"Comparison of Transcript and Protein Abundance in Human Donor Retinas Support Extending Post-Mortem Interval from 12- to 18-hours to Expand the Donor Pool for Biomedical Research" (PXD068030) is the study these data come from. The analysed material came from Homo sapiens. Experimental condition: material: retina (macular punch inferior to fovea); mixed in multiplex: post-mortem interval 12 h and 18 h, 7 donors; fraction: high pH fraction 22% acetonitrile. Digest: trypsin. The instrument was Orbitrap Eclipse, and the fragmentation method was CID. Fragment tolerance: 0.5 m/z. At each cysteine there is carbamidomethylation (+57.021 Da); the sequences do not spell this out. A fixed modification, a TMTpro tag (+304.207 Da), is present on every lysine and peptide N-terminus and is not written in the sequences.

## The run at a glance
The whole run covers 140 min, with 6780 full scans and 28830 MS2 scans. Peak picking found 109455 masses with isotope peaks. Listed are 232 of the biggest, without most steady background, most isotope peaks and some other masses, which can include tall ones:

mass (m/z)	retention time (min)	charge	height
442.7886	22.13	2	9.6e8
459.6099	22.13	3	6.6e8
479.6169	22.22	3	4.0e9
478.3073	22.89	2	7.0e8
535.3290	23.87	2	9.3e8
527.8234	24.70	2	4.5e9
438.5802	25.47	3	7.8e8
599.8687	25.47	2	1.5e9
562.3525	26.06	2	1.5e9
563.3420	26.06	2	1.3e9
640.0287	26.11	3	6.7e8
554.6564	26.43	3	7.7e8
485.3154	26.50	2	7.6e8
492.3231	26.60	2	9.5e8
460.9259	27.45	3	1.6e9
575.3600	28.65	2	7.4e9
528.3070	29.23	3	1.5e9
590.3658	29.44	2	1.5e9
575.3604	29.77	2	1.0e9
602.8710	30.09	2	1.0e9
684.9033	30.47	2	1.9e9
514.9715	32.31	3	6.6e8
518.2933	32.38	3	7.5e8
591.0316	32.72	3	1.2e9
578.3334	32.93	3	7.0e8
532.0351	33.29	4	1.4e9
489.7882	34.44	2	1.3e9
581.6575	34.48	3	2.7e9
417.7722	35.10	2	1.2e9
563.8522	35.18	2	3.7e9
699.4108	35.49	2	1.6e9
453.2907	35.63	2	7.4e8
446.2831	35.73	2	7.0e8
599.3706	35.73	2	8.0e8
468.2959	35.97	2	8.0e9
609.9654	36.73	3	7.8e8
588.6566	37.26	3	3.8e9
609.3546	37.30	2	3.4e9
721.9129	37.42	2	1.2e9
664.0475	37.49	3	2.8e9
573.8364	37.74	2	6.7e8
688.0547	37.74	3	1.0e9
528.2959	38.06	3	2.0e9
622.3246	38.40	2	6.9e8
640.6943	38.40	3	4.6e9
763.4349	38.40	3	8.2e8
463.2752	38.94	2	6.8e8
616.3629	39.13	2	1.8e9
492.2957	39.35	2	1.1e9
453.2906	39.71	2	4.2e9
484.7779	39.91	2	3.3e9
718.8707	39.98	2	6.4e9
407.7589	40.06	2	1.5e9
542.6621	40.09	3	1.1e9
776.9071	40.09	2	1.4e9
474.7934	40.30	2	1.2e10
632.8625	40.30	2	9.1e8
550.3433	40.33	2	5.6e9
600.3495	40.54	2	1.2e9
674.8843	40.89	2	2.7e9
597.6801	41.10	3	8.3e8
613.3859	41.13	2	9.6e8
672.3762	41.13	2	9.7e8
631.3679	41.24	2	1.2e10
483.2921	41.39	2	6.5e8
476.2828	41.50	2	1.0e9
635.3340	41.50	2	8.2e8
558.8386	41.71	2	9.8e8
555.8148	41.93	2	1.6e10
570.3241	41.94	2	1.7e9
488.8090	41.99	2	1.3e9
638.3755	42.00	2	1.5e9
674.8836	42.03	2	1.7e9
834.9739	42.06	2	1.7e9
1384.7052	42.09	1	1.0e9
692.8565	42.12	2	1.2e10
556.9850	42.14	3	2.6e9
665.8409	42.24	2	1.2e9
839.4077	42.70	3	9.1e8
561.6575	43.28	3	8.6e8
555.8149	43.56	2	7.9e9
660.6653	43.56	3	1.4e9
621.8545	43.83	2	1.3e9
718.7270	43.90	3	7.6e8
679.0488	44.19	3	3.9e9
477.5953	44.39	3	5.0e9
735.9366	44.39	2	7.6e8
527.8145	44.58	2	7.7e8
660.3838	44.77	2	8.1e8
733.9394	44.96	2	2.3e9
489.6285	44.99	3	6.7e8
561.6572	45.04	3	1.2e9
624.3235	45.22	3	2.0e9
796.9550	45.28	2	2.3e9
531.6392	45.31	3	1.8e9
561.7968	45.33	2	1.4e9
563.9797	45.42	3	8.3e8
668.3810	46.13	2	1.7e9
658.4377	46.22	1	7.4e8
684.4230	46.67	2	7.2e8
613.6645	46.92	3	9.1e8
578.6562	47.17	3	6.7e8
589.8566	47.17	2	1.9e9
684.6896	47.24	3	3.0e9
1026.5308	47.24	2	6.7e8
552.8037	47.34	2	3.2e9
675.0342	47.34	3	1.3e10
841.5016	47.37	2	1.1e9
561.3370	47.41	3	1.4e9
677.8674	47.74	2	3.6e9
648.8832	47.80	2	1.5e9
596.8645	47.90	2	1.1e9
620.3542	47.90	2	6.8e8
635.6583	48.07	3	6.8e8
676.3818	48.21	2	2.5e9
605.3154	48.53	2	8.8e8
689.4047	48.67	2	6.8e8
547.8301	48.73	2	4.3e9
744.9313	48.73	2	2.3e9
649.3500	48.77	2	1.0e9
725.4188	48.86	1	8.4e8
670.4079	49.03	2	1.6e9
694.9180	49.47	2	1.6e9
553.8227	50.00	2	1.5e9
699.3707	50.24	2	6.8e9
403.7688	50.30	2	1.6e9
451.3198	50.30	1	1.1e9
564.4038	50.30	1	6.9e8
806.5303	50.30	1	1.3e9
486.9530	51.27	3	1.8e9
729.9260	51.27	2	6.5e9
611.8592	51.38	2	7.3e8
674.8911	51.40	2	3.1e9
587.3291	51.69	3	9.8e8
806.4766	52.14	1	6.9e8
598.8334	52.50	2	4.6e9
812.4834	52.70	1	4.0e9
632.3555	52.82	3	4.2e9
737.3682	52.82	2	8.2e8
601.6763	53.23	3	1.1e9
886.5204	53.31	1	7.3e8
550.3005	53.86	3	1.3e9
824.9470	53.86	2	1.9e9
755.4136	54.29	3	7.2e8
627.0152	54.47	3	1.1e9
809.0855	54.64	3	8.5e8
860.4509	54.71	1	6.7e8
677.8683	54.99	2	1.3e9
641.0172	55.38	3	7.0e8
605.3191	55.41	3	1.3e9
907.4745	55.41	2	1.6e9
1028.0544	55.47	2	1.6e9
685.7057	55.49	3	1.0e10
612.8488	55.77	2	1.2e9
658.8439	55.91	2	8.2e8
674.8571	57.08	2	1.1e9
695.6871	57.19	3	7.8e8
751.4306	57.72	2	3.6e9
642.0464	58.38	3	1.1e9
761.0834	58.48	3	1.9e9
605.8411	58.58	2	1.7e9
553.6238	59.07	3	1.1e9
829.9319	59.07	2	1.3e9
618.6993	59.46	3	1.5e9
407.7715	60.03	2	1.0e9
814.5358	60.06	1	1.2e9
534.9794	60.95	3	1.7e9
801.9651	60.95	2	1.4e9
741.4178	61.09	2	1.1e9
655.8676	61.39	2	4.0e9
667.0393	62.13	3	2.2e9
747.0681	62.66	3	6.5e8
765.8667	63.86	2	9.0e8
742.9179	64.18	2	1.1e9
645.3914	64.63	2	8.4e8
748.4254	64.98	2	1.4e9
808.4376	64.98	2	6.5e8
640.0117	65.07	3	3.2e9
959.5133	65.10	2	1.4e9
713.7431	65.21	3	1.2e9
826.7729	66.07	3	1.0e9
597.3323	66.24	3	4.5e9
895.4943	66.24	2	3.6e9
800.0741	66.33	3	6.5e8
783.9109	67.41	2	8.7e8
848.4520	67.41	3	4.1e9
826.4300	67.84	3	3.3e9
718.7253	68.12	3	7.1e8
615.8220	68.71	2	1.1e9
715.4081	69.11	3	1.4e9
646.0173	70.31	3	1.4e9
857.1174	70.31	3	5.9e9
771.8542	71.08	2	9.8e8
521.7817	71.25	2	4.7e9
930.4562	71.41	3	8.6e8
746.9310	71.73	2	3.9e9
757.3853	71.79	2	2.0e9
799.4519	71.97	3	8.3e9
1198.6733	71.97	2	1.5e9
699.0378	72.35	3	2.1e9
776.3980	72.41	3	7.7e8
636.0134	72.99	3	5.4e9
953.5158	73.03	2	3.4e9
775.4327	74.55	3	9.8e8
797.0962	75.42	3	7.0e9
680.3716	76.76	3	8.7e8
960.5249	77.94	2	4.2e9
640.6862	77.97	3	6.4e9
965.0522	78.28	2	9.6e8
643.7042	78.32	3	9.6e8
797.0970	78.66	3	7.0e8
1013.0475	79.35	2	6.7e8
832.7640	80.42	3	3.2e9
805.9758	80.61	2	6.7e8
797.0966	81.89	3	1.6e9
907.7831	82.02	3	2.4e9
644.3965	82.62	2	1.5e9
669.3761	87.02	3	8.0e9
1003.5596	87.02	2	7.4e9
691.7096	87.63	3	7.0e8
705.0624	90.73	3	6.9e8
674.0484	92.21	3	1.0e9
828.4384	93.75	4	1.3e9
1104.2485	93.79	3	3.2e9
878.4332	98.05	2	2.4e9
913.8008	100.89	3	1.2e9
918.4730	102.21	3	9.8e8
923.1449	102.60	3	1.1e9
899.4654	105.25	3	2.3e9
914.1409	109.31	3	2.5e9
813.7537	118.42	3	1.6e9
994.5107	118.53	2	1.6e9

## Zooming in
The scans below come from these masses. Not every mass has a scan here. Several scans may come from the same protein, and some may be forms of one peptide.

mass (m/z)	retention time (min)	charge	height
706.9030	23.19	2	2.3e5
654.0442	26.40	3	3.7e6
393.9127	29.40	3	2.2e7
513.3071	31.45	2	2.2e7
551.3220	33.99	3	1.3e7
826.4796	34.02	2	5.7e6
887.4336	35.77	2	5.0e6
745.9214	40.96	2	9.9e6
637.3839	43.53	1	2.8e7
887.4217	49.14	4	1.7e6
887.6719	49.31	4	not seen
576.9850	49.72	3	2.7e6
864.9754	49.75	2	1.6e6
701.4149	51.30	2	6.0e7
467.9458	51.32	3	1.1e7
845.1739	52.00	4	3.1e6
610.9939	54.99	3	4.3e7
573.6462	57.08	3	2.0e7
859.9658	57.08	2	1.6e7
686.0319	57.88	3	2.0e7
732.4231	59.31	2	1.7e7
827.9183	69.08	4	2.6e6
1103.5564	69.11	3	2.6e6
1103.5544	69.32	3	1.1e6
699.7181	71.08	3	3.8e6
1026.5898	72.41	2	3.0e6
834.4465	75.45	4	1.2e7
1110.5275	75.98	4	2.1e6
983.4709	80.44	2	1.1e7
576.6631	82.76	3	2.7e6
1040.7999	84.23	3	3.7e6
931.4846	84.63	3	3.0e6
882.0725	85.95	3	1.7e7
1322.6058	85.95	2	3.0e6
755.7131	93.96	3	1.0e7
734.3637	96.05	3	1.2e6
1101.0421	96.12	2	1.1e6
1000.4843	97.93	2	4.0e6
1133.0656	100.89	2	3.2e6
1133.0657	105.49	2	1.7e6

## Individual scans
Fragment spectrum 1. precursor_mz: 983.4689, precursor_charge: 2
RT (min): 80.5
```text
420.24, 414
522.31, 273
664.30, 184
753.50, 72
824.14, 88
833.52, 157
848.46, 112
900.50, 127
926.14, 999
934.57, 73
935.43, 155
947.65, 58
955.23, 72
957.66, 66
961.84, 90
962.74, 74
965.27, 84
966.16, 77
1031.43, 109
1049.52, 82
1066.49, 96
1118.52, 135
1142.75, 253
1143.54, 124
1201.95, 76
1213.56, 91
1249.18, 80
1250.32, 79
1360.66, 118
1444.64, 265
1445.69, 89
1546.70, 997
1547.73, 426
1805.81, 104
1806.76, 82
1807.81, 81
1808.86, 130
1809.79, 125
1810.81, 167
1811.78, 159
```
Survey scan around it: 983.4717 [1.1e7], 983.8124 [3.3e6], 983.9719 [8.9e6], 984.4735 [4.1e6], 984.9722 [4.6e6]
Proposed sequence: N[+0.9840]GEFFMSPNDFVTR (0.99)
From: Electrogenic aspartate/glutamate antiporter SLC25A13, mitochondrial (SLC25A13, Q9UJS0)
Matched peaks: 522.31 y4; 848.46 y7; 935.43 y8; 1066.49 y9; 1213.56 y10; 1360.66 y11; 1546.70 y13; 420.24 b1; 753.50 b4; 900.50 b5; 1031.43 b6; 1118.52 b7; 1444.64 b10; 1049.52 y9-NH3; 1445.69 b10 13C; 1547.73 y13 13C

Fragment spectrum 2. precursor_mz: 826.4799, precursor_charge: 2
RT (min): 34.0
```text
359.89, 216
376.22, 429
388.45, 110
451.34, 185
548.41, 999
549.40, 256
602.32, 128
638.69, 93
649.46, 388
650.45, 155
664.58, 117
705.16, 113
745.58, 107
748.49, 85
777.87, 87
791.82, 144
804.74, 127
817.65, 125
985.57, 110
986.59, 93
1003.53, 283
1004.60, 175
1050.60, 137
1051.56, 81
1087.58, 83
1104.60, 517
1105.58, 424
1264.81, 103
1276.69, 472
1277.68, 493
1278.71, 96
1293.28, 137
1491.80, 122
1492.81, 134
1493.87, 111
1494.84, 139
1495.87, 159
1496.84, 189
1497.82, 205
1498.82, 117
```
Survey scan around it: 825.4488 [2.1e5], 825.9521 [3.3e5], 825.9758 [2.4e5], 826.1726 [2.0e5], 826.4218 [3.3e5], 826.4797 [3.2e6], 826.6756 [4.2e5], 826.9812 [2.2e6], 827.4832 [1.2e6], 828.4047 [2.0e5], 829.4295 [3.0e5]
Proposed sequence: APESQSVTPK (0.99)
From: Isoform 5 of Solute carrier family 41 member 3 (SLC41A3, Q96GZ6-5) (or a close relative)
Matched peaks: 451.34 y1; 548.41 y2; 649.46 y3; 748.49 y4; 1050.60 y7; 1276.69 y9; 376.22 b1; 602.32 b3; 1003.53 b7; 1104.60 b8; 985.57 b7-H2O; 1087.58 b8-NH3; 817.65 precursor-H2O++; 549.40 y2 13C; 650.45 y3 13C; 1004.60 b7 13C; 1051.56 y7 13C; 1105.58 b8 13C

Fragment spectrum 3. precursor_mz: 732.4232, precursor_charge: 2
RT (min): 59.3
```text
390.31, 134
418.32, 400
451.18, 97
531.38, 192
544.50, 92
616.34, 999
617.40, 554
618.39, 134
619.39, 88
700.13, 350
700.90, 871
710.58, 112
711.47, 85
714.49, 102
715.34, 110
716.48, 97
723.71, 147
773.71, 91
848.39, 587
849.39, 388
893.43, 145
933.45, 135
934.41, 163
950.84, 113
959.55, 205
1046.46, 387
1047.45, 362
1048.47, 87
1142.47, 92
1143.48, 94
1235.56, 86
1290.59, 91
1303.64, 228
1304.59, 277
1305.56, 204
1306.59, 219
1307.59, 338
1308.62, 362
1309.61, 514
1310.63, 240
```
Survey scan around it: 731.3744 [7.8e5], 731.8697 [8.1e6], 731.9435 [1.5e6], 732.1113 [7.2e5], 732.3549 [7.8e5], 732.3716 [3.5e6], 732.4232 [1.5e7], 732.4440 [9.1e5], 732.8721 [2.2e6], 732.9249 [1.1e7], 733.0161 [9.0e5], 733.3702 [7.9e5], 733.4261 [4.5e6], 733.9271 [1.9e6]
Proposed sequence: ILSDDGTVALR (0.70); else anything else (0.30)
From: Prolyl endopeptidase (PREP, P48147), if the peptide is right
Matched peaks: 616.34 y6; 933.45 y9; 1046.46 y10; 418.32 b1; 531.38 b2; 618.39 b3; 848.39 b5; 715.34 b4-H2O; 390.31 a1; 723.71 precursor-H2O++; 849.39 b5 13C

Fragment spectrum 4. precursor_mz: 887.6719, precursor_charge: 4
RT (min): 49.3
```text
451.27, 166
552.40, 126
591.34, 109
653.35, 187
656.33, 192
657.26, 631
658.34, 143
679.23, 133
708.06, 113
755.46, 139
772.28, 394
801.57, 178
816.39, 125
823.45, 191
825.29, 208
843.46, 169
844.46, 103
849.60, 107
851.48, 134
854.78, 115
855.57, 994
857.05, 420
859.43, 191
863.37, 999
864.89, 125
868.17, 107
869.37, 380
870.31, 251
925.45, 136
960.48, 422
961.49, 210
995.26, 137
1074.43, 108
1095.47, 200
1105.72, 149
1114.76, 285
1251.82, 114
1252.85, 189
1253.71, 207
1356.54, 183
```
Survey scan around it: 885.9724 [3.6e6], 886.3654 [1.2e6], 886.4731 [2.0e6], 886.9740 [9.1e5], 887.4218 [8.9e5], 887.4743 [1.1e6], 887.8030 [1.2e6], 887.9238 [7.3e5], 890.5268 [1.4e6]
Proposed sequence: AFPQPDPQRPQMPGHSGPGGEGGGGGGEGWGAGR picked at isotope +1 (0.60); else anything else (0.40)
From: Protein FAM171A2 (FAM171A2, A8MVW0), if the peptide is right
Matched peaks: 1074.43 y13; 708.06 y17++; 925.45 y22++; 849.60 b12++; 772.28 y8-NH3; 863.37 y28+++ or b23+++; 960.48 y11 or b6

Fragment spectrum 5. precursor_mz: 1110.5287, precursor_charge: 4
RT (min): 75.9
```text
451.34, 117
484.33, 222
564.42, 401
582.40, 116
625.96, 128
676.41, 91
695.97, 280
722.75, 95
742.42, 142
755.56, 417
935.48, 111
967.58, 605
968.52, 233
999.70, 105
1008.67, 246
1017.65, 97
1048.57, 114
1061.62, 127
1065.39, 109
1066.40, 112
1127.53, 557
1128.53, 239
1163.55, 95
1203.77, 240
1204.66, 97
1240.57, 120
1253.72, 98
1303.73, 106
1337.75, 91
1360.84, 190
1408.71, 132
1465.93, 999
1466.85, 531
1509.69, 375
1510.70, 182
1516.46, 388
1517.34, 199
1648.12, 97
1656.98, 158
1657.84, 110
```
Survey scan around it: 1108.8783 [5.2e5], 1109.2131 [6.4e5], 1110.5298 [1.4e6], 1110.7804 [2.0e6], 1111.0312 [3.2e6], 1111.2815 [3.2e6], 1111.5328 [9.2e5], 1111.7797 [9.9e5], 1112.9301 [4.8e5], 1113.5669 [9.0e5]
Proposed sequence: VGSQGSDLDSSATPINTVDVNNESSSEGFICPQCMK (0.90)
From: Early endosome antigen 1 (EEA1, Q15075)
Matched peaks: 451.34 y1; 582.40 y2; 742.42 y3; 967.58 y5; 484.33 y5++; 1127.53 y6; 1240.57 y7; 1203.77 y18++; 1303.73 y20++; 1360.84 y21++; 1465.93 y23++; 1516.46 y24++; 676.41 b4; 935.48 b7; 1048.57 b8; 1163.55 b9; 625.96 b10++; 1408.71 b12; 1509.69 b13; 755.56 b13++; 1017.65 b18++; 1656.98 b30++; 1008.67 b18-H2O++; 564.42 y2-H2O or y6++; 1337.75 b11 or b24-H2O++; 968.52 y5 13C; 1128.53 y6 13C; 1510.70 b13 13C

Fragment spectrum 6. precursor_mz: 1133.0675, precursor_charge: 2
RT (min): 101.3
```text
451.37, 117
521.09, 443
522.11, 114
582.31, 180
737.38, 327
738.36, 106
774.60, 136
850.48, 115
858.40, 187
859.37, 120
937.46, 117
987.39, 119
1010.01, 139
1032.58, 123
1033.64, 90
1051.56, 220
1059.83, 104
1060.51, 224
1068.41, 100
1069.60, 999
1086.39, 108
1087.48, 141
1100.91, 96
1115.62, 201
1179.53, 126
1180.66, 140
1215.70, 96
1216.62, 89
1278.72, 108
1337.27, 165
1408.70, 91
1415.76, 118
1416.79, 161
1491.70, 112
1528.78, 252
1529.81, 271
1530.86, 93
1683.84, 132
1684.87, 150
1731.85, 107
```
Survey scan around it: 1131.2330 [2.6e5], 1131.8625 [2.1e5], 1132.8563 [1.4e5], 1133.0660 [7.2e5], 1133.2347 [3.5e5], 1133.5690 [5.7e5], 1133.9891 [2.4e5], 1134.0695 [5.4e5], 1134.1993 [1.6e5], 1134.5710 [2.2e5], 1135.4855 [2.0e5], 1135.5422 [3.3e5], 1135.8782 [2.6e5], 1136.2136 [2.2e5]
Proposed sequence: TESDLSIEVEFEYPFR (0.99)
From: Synaptophysin (SYP, P08247)
Matched peaks: 582.31 y4; 858.40 y6; 987.39 y7; 1086.39 y8; 1215.70 y9; 1415.76 y11; 1528.78 y12; 737.38 b4; 850.48 b5; 937.46 b6; 1179.53 b8; 1278.72 b9; 1683.84 b12; 1069.60 y8-NH3; 1032.58 b7-H2O; 738.36 b4 13C; 859.37 y6 13C; 1033.64 b7-H2O 13C; 1216.62 y9 13C; 1529.81 y12 13C; 1684.87 b12 13C

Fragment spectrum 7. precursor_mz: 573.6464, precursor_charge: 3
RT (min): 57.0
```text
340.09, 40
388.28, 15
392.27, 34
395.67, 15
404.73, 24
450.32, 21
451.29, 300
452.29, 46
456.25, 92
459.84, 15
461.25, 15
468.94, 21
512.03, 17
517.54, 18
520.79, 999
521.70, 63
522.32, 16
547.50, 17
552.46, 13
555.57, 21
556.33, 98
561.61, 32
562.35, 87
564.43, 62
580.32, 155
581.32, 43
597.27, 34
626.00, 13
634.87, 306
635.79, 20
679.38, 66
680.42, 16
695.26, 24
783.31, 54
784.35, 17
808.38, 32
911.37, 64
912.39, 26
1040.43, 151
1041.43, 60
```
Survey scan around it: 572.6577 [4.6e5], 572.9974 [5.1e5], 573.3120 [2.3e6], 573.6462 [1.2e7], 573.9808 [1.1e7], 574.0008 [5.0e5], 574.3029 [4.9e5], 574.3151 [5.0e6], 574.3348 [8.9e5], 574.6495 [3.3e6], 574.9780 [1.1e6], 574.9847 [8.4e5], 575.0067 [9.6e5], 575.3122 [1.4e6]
Proposed sequence: YEWQEVEK (0.99)
From: Cyclin-dependent kinase inhibitor 1B (CDKN1B, P46527)
Matched peaks: 451.29 y1; 580.32 y2; 679.38 y3; 340.09 y3++; 808.38 y4; 404.73 y4++; 468.94 y5++; 597.27 b2; 783.31 b3; 911.37 b4; 456.25 b4++; 1040.43 b5; 520.79 b5++; 634.87 b7++; 452.29 y1 13C; 581.32 y2 13C; 680.42 y3 13C; 784.35 b3 13C; 912.39 b4 13C; 1041.43 b5 13C

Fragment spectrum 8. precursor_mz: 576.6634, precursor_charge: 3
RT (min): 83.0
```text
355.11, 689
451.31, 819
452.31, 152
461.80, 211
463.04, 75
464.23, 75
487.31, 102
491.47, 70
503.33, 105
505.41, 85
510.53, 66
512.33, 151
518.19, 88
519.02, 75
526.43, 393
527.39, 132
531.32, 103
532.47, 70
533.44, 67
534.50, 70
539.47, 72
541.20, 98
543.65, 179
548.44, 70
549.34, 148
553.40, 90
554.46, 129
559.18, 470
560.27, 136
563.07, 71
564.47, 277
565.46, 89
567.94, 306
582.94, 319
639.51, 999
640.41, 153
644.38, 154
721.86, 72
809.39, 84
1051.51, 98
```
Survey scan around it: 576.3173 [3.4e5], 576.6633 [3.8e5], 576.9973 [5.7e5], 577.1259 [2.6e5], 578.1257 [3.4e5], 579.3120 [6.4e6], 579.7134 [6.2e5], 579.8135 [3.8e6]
Proposed sequence: EEDMLELLK (0.80); else anything else (0.20)
From: General transcription factor IIE subunit 1 (GTF2E1, P29083), if the peptide is right
Matched peaks: 451.31 y1; 564.47 y2; 563.07 b2; 809.39 b4; 461.80 b5++; 1051.51 b6; 582.94 b7++; 639.51 b8++; 452.31 y1 13C; 565.46 y2 13C

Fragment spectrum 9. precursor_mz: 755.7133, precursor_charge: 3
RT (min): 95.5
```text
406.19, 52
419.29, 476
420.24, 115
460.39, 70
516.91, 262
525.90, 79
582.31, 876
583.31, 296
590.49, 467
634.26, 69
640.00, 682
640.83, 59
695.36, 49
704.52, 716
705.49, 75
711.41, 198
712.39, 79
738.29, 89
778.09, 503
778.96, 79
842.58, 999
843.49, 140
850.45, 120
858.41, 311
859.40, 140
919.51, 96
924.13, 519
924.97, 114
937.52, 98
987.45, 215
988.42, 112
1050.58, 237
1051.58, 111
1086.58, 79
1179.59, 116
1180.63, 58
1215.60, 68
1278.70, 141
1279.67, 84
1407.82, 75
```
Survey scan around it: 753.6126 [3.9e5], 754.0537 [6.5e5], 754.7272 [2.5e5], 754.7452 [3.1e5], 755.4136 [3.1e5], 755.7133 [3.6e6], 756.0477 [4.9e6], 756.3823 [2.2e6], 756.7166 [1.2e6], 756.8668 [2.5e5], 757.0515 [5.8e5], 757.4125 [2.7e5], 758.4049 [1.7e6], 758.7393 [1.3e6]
Same neutral mass as scan 6, at another charge, but 6 min earlier. Recurring here: that scan's b6, b8, b9, y4, y6, y7, y8 and y9.
Proposed sequence: TESDLSIEVEFEYPFR (0.99)
From: Synaptophysin (SYP, P08247)
Matched peaks: 419.29 y3; 582.31 y4; 711.41 y5; 858.41 y6; 987.45 y7; 1086.58 y8; 1215.60 y9; 406.19 b1; 850.45 b5; 937.52 b6; 1050.58 b7; 525.90 b7++; 1179.59 b8; 590.49 b8++; 1278.70 b9; 640.00 b9++; 1407.82 b10; 704.52 b10++; 778.09 b11++; 842.58 b12++; 924.13 b13++; 919.51 b6-H2O; 695.36 b10-H2O++; 420.24 y3 13C; 583.31 y4 13C; 712.39 y5 13C; 859.40 y6 13C; 988.42 y7 13C; 1051.58 b7 13C; 1180.63 b8 13C; 1279.67 b9 13C

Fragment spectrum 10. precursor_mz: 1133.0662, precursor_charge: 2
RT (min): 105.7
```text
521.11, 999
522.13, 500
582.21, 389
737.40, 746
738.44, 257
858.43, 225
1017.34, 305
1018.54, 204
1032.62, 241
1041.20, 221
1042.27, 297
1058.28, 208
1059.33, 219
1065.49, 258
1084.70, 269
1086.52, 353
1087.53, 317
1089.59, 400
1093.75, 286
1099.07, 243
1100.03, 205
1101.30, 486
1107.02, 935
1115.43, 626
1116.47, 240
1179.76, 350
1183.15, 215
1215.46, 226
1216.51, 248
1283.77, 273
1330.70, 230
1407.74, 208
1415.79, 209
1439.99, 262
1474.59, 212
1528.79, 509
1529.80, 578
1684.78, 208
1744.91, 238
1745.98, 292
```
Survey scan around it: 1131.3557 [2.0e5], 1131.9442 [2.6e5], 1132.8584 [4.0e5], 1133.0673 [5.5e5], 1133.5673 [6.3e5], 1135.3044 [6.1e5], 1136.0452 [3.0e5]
Same neutral mass as scan 9, at another charge, but 10 min later. Shared peaks include that scan's b8, b10, y4, y6, y8 and y9.
Proposed sequence: TESDLSIEVEFEYPFR (0.90)
From: Synaptophysin (SYP, P08247)
Matched peaks: 582.21 y4; 858.43 y6; 1086.52 y8; 1215.46 y9; 1415.79 y11; 1528.79 y12; 737.40 b4; 1179.76 b8; 1407.74 b10; 1032.62 b7-H2O; 738.44 b4 13C; 1529.80 y12 13C

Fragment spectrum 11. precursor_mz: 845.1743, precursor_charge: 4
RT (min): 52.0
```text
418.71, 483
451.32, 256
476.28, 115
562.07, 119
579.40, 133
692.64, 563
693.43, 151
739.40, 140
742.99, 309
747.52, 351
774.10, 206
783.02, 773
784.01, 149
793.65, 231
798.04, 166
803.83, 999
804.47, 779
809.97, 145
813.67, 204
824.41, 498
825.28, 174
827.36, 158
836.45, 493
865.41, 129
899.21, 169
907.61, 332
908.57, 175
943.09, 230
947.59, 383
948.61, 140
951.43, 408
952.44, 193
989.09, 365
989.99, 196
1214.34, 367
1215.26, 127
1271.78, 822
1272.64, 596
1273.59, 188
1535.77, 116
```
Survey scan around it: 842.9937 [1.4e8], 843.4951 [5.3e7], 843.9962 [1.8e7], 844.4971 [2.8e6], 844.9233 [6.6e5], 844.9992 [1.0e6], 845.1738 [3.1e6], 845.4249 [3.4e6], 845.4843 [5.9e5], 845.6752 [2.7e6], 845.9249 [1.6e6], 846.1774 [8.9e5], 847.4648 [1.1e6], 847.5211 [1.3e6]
Proposed sequence: SWEDNQQGDEALDTTKDPCQK (0.99)
From: Testican-2 (SPOCK2, Q92563)
Matched peaks: 451.32 y1; 579.40 y2; 739.40 y3; 836.45 y4; 418.71 y4++; 951.43 y5; 476.28 y5++; 692.64 y6++; 742.99 y7++; 793.65 y8++; 907.61 y10++; 943.09 y11++; 747.52 b10++; 783.02 b11++; 947.59 b14++; 1214.34 b16++; 1271.78 b17++; 804.47 b4-H2O; 774.10 b11-H2O++; 989.09 b15-H2O++; 952.44 y5 13C

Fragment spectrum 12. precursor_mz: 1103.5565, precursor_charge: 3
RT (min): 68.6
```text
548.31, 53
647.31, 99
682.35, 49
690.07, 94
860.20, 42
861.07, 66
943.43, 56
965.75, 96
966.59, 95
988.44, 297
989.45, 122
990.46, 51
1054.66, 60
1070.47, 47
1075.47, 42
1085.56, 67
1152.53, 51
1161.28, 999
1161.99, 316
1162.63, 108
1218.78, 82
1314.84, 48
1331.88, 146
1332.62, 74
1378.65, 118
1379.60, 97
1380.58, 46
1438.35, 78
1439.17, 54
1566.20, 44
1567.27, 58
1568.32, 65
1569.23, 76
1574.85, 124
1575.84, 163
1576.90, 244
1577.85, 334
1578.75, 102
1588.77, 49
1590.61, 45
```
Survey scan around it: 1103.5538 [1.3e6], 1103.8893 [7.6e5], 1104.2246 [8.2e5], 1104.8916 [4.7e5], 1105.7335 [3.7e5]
Proposed sequence: ENVPEN[+0.9840]SRPATGYPLPPQIFNESQYR (0.90)
From: Adapter SH3BGRL (SH3BGRL, O75368)
Matched peaks: 682.35 y5; 943.43 y7; 1378.65 y11; 690.07 y11++; 1588.77 y13; 1161.28 y20++; 1218.78 y21++; 1331.88 y23++; 1438.35 y25++; 548.31 b2; 647.31 b3; 988.44 b6; 1075.47 b7; 861.07 b13++; 965.75 b15++; 989.45 b6 13C; 1379.60 y11 13C

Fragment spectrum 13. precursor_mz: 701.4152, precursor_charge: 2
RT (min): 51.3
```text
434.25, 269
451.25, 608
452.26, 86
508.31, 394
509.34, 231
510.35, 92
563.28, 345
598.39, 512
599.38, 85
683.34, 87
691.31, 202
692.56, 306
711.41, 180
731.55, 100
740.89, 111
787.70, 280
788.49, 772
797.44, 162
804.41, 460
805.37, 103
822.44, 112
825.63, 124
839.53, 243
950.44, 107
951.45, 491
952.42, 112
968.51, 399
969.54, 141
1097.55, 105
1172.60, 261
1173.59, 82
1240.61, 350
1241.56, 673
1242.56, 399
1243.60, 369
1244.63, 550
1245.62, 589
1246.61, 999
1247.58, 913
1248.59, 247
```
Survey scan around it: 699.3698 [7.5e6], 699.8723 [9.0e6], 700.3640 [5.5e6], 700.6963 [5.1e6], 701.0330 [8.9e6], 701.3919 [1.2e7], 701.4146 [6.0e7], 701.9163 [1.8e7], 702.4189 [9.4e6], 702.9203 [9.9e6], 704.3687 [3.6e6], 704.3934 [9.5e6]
Proposed sequence: EEGAIFK (0.98)
From: Putative testis-specific Y-encoded-like protein 3 (TSPY26P, Q9H489)
Matched peaks: 451.25 y1; 598.39 y2; 711.41 y3; 839.53 y5; 968.51 y6; 434.25 b1; 563.28 b2; 691.31 b4; 804.41 b5; 951.45 b6; 822.44 y5-NH3; 950.44 y6-H2O; 692.56 precursor-H2O++; 452.26 y1 13C; 599.38 y2 13C; 805.37 b5 13C; 952.42 b6 13C; 969.54 y6 13C

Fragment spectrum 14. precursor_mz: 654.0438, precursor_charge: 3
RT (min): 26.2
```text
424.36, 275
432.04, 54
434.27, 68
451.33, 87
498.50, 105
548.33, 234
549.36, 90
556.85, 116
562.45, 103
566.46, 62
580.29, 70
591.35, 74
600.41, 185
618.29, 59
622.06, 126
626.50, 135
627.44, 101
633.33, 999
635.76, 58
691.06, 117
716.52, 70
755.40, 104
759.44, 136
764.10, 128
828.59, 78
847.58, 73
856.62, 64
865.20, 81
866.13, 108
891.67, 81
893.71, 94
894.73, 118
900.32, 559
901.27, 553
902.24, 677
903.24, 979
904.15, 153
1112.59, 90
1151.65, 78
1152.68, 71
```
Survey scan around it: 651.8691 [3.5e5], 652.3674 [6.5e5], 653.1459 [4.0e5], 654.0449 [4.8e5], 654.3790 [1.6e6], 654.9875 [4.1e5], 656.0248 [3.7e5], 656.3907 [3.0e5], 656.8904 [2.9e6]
Proposed sequence: EQEQKEEK (0.70); else EKEQQEEK (0.10); else anything else (0.20)
Matched peaks for the leading candidate: 451.33 y1; 580.29 y2; 635.76 y5++; 764.10 y7++; 434.27 b1; 626.50 b5++ or y5-H2O++; 691.06 b6++ or y6-H2O++

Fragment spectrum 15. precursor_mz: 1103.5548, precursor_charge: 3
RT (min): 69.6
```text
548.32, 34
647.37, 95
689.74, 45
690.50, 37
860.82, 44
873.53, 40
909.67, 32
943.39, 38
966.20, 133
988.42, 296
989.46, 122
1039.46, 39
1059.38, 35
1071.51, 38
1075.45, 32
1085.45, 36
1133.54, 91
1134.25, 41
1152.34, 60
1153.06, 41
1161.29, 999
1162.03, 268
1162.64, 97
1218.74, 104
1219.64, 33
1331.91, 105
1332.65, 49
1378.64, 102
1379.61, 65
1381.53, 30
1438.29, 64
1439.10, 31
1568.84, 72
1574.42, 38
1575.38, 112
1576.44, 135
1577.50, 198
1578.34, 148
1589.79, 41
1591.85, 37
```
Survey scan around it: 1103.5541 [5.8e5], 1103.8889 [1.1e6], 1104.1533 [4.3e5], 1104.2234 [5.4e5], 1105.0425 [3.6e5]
The same precursor as scan 12. The peaks in common include scan 12's b15++, y7, y11, y11++, y20++, y21++, y23++ and y25++.
Proposed sequence: ENVPEN[+0.9840]SRPATGYPLPPQIFNESQYR (0.90)
From: Adapter SH3BGRL (SH3BGRL, O75368)
Matched peaks: 943.39 y7; 1378.64 y11; 689.74 y11++; 1161.29 y20++; 1218.74 y21++; 1331.91 y23++; 1438.29 y25++; 548.32 b2; 647.37 b3; 873.53 b5; 988.42 b6; 1075.45 b7; 860.82 b13++; 909.67 b14++; 966.20 b15++; 989.46 b6 13C; 1379.61 y11 13C

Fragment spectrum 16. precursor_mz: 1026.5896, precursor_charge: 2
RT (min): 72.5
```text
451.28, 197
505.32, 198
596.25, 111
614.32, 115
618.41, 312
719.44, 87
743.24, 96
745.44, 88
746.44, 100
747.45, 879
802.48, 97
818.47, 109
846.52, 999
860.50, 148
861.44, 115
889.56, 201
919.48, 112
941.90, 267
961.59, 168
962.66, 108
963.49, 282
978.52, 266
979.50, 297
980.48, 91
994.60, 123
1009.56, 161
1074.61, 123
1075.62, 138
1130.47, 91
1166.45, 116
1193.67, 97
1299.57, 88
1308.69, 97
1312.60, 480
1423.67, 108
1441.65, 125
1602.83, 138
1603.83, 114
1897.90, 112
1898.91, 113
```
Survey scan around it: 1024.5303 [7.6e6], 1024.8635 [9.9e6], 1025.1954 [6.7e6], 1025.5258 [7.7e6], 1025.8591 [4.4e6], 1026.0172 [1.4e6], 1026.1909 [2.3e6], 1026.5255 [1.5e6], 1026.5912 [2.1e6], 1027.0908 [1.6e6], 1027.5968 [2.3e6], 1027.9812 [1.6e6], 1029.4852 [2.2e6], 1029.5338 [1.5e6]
Proposed sequence: ILVDDTLPSEVDK (0.80); else anything else (0.20)
From: 116 kDa U5 small nuclear ribonucleoprotein component (EFTUD2, Q15029), if the peptide is right
Matched peaks: 451.28 y1; 978.52 y6; 745.44 b4; 860.50 b5; 961.59 b6; 1074.61 b7; 962.66 b6 13C

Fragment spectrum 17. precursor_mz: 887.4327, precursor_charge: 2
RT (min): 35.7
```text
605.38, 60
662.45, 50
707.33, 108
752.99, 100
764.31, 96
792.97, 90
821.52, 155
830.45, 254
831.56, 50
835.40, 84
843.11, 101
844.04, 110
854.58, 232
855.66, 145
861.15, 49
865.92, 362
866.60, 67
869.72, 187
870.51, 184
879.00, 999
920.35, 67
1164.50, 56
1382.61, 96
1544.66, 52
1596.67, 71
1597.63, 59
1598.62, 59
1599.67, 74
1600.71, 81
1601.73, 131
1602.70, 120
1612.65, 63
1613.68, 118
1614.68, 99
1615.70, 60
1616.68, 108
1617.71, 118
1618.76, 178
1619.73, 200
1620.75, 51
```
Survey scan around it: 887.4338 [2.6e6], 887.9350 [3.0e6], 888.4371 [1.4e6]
Proposed sequence: SGSGSASGSGGGGDLGFL (0.60); else anything else (0.40)
From: Adenylate cyclase type 8 (ADCY8, P40145), if the peptide is right
Matched peaks: 1382.61 y17; 662.45 b5-H2O

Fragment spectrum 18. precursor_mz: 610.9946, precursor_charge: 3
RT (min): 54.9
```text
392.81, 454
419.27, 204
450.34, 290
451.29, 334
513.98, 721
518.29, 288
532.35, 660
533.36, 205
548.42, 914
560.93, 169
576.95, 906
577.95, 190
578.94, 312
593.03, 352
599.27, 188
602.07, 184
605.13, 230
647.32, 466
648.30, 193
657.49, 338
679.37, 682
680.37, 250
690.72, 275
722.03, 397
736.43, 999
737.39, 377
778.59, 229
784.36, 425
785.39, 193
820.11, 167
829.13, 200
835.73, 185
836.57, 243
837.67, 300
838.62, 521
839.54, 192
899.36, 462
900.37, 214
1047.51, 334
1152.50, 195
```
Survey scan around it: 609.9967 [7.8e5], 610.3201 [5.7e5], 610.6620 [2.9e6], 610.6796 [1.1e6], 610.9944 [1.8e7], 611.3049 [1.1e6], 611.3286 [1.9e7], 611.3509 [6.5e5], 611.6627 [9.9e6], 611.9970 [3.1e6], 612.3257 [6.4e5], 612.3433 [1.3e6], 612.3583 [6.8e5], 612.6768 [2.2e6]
Proposed sequence: NLFGPVDHEELTR (0.99)
From: Cyclin-dependent kinase inhibitor 1B (CDKN1B, P46527)
Matched peaks: 518.29 y4; 647.32 y5; 784.36 y6; 392.81 y6++; 899.36 y7; 450.34 y7++; 548.42 y9++; 1152.50 y10; 576.95 y10++; 419.27 b1; 532.35 b2; 679.37 b3; 736.43 b4; 1047.51 b7; 593.03 b8++; 657.49 b9++; 722.03 b10++; 778.59 b11++; 829.13 b12++; 820.11 b12-H2O++; 605.13 precursor-H2O+++; 533.36 b2 13C; 648.30 y5 13C; 680.37 b3 13C; 737.39 b4 13C; 785.39 y6 13C; 900.37 y7 13C

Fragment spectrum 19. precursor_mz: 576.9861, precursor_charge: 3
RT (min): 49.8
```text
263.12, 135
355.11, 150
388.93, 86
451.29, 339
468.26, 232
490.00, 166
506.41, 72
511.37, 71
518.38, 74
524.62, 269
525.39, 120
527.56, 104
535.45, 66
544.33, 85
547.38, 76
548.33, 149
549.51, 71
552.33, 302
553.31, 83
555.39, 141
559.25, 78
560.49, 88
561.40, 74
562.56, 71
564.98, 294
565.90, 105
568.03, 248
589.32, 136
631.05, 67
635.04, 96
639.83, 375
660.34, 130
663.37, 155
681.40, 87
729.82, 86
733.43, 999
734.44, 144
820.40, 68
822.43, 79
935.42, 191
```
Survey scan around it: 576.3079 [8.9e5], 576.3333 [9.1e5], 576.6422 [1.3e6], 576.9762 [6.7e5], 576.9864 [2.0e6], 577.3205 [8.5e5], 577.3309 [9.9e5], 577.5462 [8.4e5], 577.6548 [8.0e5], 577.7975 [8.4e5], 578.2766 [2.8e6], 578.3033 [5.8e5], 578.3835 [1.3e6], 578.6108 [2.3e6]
Proposed sequence: NQLCDLETK (0.99)
From: DNA (cytosine-5)-methyltransferase 1 (DNMT1, P26358)
Matched peaks: 451.29 y1; 552.33 y2; 681.40 y3; 547.38 b2; 660.34 b3; 820.40 b4; 935.42 b5; 468.26 b5++; 524.62 b6++; 589.32 b7++; 639.83 b8++; 663.37 y3-H2O; 553.31 y2 13C

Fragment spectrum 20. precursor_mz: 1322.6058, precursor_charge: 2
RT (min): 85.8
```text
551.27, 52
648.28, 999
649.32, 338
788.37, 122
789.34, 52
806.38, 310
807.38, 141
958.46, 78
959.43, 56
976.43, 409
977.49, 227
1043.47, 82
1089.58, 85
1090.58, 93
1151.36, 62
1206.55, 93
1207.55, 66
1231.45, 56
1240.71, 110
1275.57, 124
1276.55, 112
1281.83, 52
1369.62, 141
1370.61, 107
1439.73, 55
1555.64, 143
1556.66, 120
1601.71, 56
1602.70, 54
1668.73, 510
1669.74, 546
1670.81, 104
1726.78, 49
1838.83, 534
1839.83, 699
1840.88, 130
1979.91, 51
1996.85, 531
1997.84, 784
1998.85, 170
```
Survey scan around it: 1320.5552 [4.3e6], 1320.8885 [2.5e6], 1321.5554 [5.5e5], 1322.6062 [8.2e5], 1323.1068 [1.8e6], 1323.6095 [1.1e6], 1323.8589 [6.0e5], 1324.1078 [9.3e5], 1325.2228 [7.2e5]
Proposed sequence: NYM[+15.9949]DAQYYGEIGIGTPPQCF (0.90)
From: Cathepsin D (CTSD, P07339)
Matched peaks: 551.27 y4; 648.28 y5; 806.38 y7; 976.43 y9; 1089.58 y10; 1275.57 y12; 1601.71 y14; 1043.47 b6; 1206.55 b7; 1369.62 b8; 1555.64 b10; 1668.73 b11; 1838.83 b13; 1996.85 b15; 788.37 y7-H2O; 958.46 y9-H2O; 1979.91 b15-NH3; 649.32 y5 13C; 807.38 y7 13C; 977.49 y9 13C; 1207.55 b7 13C; 1276.55 y12 13C; 1370.61 b8 13C; 1556.66 b10 13C; 1602.70 y14 13C; 1669.74 b11 13C; 1839.83 b13 13C; 1997.84 b15 13C

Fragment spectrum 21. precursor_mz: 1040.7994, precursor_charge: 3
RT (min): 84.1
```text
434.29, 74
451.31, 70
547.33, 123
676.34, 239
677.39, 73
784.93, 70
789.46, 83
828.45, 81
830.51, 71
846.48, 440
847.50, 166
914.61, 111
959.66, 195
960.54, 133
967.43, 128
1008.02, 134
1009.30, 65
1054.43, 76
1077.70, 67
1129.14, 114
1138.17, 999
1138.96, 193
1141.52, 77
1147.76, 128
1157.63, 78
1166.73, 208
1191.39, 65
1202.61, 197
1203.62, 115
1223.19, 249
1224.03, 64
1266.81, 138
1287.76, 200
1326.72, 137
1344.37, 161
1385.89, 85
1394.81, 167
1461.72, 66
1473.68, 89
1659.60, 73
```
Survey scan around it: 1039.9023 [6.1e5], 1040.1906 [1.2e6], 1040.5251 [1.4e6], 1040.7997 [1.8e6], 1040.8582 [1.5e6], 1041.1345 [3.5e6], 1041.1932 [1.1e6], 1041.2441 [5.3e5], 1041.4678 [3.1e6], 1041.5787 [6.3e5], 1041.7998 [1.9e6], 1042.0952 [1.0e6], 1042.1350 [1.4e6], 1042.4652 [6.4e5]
Proposed sequence: MQCDQSSGDCWCVDQLGLELTGTR (0.99)
From: Testican-2 (SPOCK2, Q92563)
Matched peaks: 434.29 y4; 547.33 y5; 676.34 y6; 789.46 y7; 846.48 y8; 959.66 y9; 1202.61 y11; 1461.72 y13; 1077.70 y19++; 967.43 b5; 1054.43 b6; 1659.60 b11; 830.51 b11++; 1138.17 b16++; 1166.73 b17++; 1223.19 b18++; 1287.76 b19++; 1344.37 b20++; 1394.81 b21++; 828.45 y8-H2O; 1129.14 b16-H2O++; 1157.63 b17-H2O++; 1385.89 b21-H2O++; 1473.68 b10 or b23++; 677.39 y6 13C; 847.50 y8 13C; 960.54 y9 13C; 1203.62 y11 13C

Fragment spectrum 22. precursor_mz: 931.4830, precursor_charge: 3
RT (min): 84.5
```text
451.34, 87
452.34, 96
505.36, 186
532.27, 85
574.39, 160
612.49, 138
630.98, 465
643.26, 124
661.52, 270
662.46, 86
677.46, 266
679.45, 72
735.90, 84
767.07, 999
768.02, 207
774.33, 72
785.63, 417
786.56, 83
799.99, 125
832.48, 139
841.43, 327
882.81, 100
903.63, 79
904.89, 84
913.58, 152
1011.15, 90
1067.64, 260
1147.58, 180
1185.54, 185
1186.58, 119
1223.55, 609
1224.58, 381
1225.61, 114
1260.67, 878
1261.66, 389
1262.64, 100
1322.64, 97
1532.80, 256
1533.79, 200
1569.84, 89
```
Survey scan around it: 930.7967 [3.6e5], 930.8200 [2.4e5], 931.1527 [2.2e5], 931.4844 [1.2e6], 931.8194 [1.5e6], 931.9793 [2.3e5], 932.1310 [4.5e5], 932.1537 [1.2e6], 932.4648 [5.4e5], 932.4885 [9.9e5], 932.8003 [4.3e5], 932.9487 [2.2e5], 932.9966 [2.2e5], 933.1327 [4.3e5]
Proposed sequence: SIPTEAEDIPIVPTTSGTMMELR (0.90)
From: Inositol hexakisphosphate and diphosphoinositol-pentakisphosphate kinase 1 (PPIP5K1, Q6PFW1)
Matched peaks: 1223.55 y11; 612.49 y11++; 1322.64 y12; 1532.80 y14; 767.07 y14++; 505.36 b2; 832.48 b5; 903.63 b6; 452.34 b6++; 1147.58 b8; 1260.67 b9; 630.98 b9++; 735.90 b11++; 1569.84 b12; 785.63 b12++; 574.39 a3; 1224.58 y11 13C; 1261.66 b9 13C; 1533.79 y14 13C

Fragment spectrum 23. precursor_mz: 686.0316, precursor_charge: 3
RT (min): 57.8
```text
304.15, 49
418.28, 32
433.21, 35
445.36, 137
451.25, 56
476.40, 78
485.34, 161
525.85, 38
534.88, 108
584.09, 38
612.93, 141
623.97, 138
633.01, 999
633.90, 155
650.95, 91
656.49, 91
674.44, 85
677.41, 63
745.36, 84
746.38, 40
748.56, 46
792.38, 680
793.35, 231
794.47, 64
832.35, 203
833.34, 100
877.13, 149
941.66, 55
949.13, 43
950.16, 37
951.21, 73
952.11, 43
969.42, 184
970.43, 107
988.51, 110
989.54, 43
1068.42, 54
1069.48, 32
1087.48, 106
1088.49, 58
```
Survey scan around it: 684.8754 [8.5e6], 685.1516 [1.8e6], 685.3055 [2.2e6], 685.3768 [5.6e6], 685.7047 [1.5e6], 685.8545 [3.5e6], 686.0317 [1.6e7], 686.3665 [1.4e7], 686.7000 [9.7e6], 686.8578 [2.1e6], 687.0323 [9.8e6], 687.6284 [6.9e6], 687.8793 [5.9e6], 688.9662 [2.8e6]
Proposed sequence: IAGMDPVVHSALQEER (0.99)
From: 4'-phosphopantetheine phosphatase (PANK4, Q9NVE7)
Matched peaks: 304.15 y2; 433.21 y3; 674.44 y5; 745.36 y6; 832.35 y7; 969.42 y8; 485.34 y8++; 1068.42 y9; 534.88 y9++; 633.01 y11++; 418.28 b1; 677.41 b4; 792.38 b5; 445.36 b6++; 988.51 b7; 1087.48 b8; 612.93 b9++; 656.49 b10++; 748.56 b12++; 877.13 b14++; 941.66 b15++; 476.40 y8-H2O++; 525.85 y9-H2O++; 623.97 y11-H2O++; 746.38 y6 13C; 793.35 b5 13C; 833.34 y7 13C; 970.43 y8 13C; 989.54 b7 13C; 1069.48 y9 13C; 1088.49 b8 13C

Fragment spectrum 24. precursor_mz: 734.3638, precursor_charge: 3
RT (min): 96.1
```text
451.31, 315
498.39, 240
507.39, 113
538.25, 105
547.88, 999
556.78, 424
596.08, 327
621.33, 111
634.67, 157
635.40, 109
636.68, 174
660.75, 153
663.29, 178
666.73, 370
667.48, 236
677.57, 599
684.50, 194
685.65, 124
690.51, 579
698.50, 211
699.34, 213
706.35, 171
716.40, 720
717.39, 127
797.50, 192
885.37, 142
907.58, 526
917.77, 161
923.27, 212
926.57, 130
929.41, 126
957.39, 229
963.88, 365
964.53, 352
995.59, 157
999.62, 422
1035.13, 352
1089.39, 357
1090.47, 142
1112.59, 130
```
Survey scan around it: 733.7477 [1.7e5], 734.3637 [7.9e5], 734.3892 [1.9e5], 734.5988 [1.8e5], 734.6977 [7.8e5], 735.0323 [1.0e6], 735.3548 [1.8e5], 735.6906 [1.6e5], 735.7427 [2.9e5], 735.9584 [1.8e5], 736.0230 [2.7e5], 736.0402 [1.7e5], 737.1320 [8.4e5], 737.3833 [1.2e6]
Proposed sequence: VFFVESVCDDPDVIAAN (0.90)
From: 6-phosphofructo-2-kinase/fructose-2,6-bisphosphatase 2 (PFKFB2, O60825)
Matched peaks: 699.34 y7; 929.41 y9; 1089.39 y10; 698.50 b3; 797.50 b4; 926.57 b5; 1112.59 b7; 636.68 b8++; 907.58 b13++; 963.88 b14++; 999.62 b15++; 1035.13 b16++; 995.59 b6-H2O; 1090.47 y10 13C

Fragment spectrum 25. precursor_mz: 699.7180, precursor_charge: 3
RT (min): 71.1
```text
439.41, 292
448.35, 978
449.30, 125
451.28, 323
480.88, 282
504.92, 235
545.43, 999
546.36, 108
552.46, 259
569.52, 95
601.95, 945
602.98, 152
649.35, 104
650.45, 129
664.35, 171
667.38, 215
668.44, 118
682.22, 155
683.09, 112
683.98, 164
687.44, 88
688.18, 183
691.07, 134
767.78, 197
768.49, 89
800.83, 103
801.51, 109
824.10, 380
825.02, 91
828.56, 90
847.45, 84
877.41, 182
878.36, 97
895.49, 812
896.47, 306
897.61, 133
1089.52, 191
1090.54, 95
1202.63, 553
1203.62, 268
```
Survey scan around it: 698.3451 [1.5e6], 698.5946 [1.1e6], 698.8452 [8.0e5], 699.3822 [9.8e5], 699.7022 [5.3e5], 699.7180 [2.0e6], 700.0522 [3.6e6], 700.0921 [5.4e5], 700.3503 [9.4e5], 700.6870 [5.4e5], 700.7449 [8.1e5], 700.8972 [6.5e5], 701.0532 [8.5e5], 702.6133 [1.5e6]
Proposed sequence: GEIENIELPMDTK (0.99)
From: Heterogeneous nuclear ribonucleoprotein D-like (HNRNPDL, O14979)
Matched peaks: 451.28 y1; 552.46 y2; 667.38 y3; 895.49 y5; 448.35 y5++; 504.92 y6++; 569.52 y7++; 847.45 b5; 480.88 b6++; 1089.52 b7; 545.43 b7++; 1202.63 b8; 601.95 b8++; 824.10 b12++; 649.35 y3-H2O; 877.41 y5-H2O; 650.45 b9++ or y3-NH3; 668.44 y3 13C; 878.36 y5-H2O 13C; 896.47 y5 13C; 1090.54 b7 13C; 1203.62 b8 13C

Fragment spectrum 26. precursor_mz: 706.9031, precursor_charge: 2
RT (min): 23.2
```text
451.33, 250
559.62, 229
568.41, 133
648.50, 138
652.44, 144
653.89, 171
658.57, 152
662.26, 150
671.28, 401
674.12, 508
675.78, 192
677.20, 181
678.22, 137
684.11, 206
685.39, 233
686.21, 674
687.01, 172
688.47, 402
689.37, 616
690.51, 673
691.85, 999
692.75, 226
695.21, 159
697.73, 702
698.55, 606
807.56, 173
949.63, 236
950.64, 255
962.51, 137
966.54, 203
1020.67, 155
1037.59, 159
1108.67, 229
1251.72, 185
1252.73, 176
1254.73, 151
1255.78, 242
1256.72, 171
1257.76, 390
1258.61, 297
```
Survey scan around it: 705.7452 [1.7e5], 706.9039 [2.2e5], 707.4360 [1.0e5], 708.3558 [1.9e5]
Proposed sequence: AASANNEK (0.90)
From: Gamma-aminobutyric acid receptor subunit beta-2 (GABRB2, P47870)
Matched peaks: 451.33 y1; 966.54 y6; 1037.59 y7; 962.51 b7; 697.73 precursor-H2O++

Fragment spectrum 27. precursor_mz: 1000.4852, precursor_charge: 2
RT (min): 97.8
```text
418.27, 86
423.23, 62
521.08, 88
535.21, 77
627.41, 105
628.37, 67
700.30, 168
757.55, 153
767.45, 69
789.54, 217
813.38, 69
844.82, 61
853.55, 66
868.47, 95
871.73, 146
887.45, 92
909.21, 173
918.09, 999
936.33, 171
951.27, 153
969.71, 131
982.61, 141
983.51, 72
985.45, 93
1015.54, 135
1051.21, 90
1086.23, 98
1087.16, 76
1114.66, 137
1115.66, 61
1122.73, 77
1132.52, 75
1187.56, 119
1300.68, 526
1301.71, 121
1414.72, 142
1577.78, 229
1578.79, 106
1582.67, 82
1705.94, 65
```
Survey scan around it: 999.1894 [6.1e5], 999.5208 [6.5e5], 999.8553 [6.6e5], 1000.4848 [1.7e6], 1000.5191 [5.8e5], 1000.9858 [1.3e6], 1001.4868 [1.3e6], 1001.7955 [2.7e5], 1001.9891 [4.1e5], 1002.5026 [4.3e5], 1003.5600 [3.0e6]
Proposed sequence: IYADTFGDINYQEF (0.99)
From: 116 kDa U5 small nuclear ribonucleoprotein component (EFTUD2, Q15029)
Matched peaks: 423.23 y3; 700.30 y5; 813.38 y6; 985.45 y8; 1132.52 y9; 1582.67 y13; 418.27 b1; 767.45 b4; 868.47 b5; 1015.54 b6; 1187.56 b8; 1300.68 b9; 1414.72 b10; 1577.78 b11; 1705.94 b12; 1301.71 b9 13C; 1578.79 b11 13C

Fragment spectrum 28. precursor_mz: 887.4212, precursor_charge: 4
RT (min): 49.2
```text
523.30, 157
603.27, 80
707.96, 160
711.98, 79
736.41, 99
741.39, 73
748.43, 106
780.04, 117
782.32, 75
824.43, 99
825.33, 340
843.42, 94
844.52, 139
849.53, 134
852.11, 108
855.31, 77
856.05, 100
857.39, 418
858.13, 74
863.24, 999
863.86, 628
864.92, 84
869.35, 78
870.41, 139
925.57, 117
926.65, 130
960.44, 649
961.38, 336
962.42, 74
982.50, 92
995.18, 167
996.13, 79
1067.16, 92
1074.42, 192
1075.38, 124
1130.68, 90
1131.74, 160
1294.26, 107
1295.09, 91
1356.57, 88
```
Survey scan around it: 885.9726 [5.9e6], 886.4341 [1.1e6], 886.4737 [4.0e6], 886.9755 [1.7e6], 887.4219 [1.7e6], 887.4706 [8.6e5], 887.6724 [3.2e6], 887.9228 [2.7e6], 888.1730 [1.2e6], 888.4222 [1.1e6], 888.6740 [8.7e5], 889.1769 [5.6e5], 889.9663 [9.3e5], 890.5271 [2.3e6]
Proposed sequence: AFPQPDPQRPQMPGHSGPGGEGGGGGGEGWGAGR (0.90)
From: Protein FAM171A2 (FAM171A2, A8MVW0)
Matched peaks: 603.27 y6; 1074.42 y13; 707.96 y17++; 736.41 y18++; 780.04 y19++; 925.57 y22++; 523.30 b2; 748.43 b4; 849.53 b12++; 926.65 b14++; 995.18 b15++; 1067.16 b17++; 711.98 b17+++; 825.33 b21+++; 863.24 y28+++ or b23+++; 960.44 y11 or b6; 1294.26 y28++ or b23++; 1075.38 y13 13C

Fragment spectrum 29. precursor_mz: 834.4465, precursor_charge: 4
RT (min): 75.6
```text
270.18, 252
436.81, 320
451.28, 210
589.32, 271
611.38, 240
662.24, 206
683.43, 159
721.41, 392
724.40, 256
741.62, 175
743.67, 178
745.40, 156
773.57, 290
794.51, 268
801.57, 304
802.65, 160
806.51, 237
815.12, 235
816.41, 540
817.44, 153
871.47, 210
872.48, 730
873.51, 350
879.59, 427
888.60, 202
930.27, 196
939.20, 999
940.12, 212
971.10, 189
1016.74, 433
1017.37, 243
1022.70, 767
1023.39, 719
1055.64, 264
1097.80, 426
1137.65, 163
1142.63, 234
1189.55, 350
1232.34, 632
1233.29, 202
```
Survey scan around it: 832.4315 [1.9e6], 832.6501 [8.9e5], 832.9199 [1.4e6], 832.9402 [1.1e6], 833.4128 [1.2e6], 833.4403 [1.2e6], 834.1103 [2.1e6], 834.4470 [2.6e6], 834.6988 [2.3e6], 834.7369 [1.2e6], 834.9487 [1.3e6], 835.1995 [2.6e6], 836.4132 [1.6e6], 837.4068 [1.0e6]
Proposed sequence: TAPVQAPPAPVIVTETPEPAMTSGVYRPPG (0.60); else anything else (0.40)
From: Protein CDV3 homolog (CDV3, Q9UKY7), if the peptide is right
Matched peaks: 270.18 y3; 589.32 y5; 745.40 y7; 1232.34 y24++; 801.57 b5; 872.48 b6; 436.81 b6++; 1137.65 b9; 888.60 b15++; 939.20 b16++; 879.59 b15-H2O++; 930.27 b16-H2O++; 773.57 b13++ or a5; 802.65 b5 13C; 873.51 b6 13C

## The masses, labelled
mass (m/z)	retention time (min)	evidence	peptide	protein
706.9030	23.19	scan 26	AASANNEK	GABRB2
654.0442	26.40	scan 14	EQEQKEEK (uncertain)	-
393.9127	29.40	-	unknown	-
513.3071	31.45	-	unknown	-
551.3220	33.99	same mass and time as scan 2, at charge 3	APESQSVTPK	SLC41A3 (or a close relative)
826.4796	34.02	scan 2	APESQSVTPK	SLC41A3 (or a close relative)
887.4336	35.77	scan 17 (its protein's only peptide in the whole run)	SGSGSASGSGGGGDLGFL (uncertain)	ADCY8, if the peptide is right (rests on one peptide)
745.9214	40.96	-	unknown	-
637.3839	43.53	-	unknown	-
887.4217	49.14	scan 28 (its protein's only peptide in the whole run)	AFPQPDPQRPQMPGHSGPGGEGGGGGGEGWGAGR	FAM171A2 (rests on one peptide)
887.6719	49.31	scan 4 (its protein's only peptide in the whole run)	AFPQPDPQRPQMPGHSGPGGEGGGGGGEGWGAGR picked at isotope +1 (uncertain)	FAM171A2, if the peptide is right (rests on one peptide)
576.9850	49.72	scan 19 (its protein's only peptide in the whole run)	NQLCDLETK	DNMT1 (rests on one peptide)
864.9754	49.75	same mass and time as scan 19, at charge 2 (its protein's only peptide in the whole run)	NQLCDLETK	DNMT1 (rests on one peptide)
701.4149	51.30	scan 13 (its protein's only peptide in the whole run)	EEGAIFK	TSPY26P (rests on one peptide)
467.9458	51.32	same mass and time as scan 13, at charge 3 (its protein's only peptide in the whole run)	EEGAIFK	TSPY26P (rests on one peptide)
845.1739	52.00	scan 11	SWEDNQQGDEALDTTKDPCQK	SPOCK2
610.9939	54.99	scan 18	NLFGPVDHEELTR	CDKN1B
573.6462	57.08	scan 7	YEWQEVEK	CDKN1B
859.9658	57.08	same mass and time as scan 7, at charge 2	YEWQEVEK	CDKN1B
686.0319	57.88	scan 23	IAGMDPVVHSALQEER	PANK4
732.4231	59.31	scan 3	ILSDDGTVALR (uncertain)	PREP, if the peptide is right
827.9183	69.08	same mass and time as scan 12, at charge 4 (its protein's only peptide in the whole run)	ENVPEN[+0.9840]SRPATGYPLPPQIFNESQYR	SH3BGRL (rests on one peptide)
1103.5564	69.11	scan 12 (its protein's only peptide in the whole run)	ENVPEN[+0.9840]SRPATGYPLPPQIFNESQYR	SH3BGRL (rests on one peptide)
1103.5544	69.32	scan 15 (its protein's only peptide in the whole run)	ENVPEN[+0.9840]SRPATGYPLPPQIFNESQYR	SH3BGRL (rests on one peptide)
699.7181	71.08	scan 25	GEIENIELPMDTK	HNRNPDL
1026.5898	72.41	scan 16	ILVDDTLPSEVDK (uncertain)	EFTUD2, if the peptide is right
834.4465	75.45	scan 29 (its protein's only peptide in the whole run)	TAPVQAPPAPVIVTETPEPAMTSGVYRPPG (uncertain)	CDV3, if the peptide is right (rests on one peptide)
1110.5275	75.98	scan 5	VGSQGSDLDSSATPINTVDVNNESSSEGFICPQCMK	EEA1
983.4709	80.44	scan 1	N[+0.9840]GEFFMSPNDFVTR	SLC25A13
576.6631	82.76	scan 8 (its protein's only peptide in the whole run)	EEDMLELLK (uncertain)	GTF2E1, if the peptide is right (rests on one peptide)
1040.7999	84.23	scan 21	MQCDQSSGDCWCVDQLGLELTGTR	SPOCK2
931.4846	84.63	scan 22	SIPTEAEDIPIVPTTSGTMMELR	PPIP5K1
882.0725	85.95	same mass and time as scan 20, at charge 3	NYM[+15.9949]DAQYYGEIGIGTPPQCF	CTSD
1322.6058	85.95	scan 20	NYM[+15.9949]DAQYYGEIGIGTPPQCF	CTSD
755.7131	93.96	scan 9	TESDLSIEVEFEYPFR	SYP
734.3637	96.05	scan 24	VFFVESVCDDPDVIAAN	PFKFB2
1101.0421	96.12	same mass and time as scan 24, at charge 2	VFFVESVCDDPDVIAAN	PFKFB2
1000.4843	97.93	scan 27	IYADTFGDINYQEF	EFTUD2
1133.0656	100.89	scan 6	TESDLSIEVEFEYPFR	SYP
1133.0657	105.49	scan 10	TESDLSIEVEFEYPFR	SYP

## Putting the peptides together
- Scans 7 and 18: 2 peptides of Cyclin-dependent kinase inhibitor 1B (CDKN1B, P46527). These scans cover residues 31-43 and 74-81 of its 198 residues.
- Scans 11 and 21: 2 peptides of Testican-2 (SPOCK2, Q92563). These scans cover residues 72-92 and 346-369 of its 424 residues.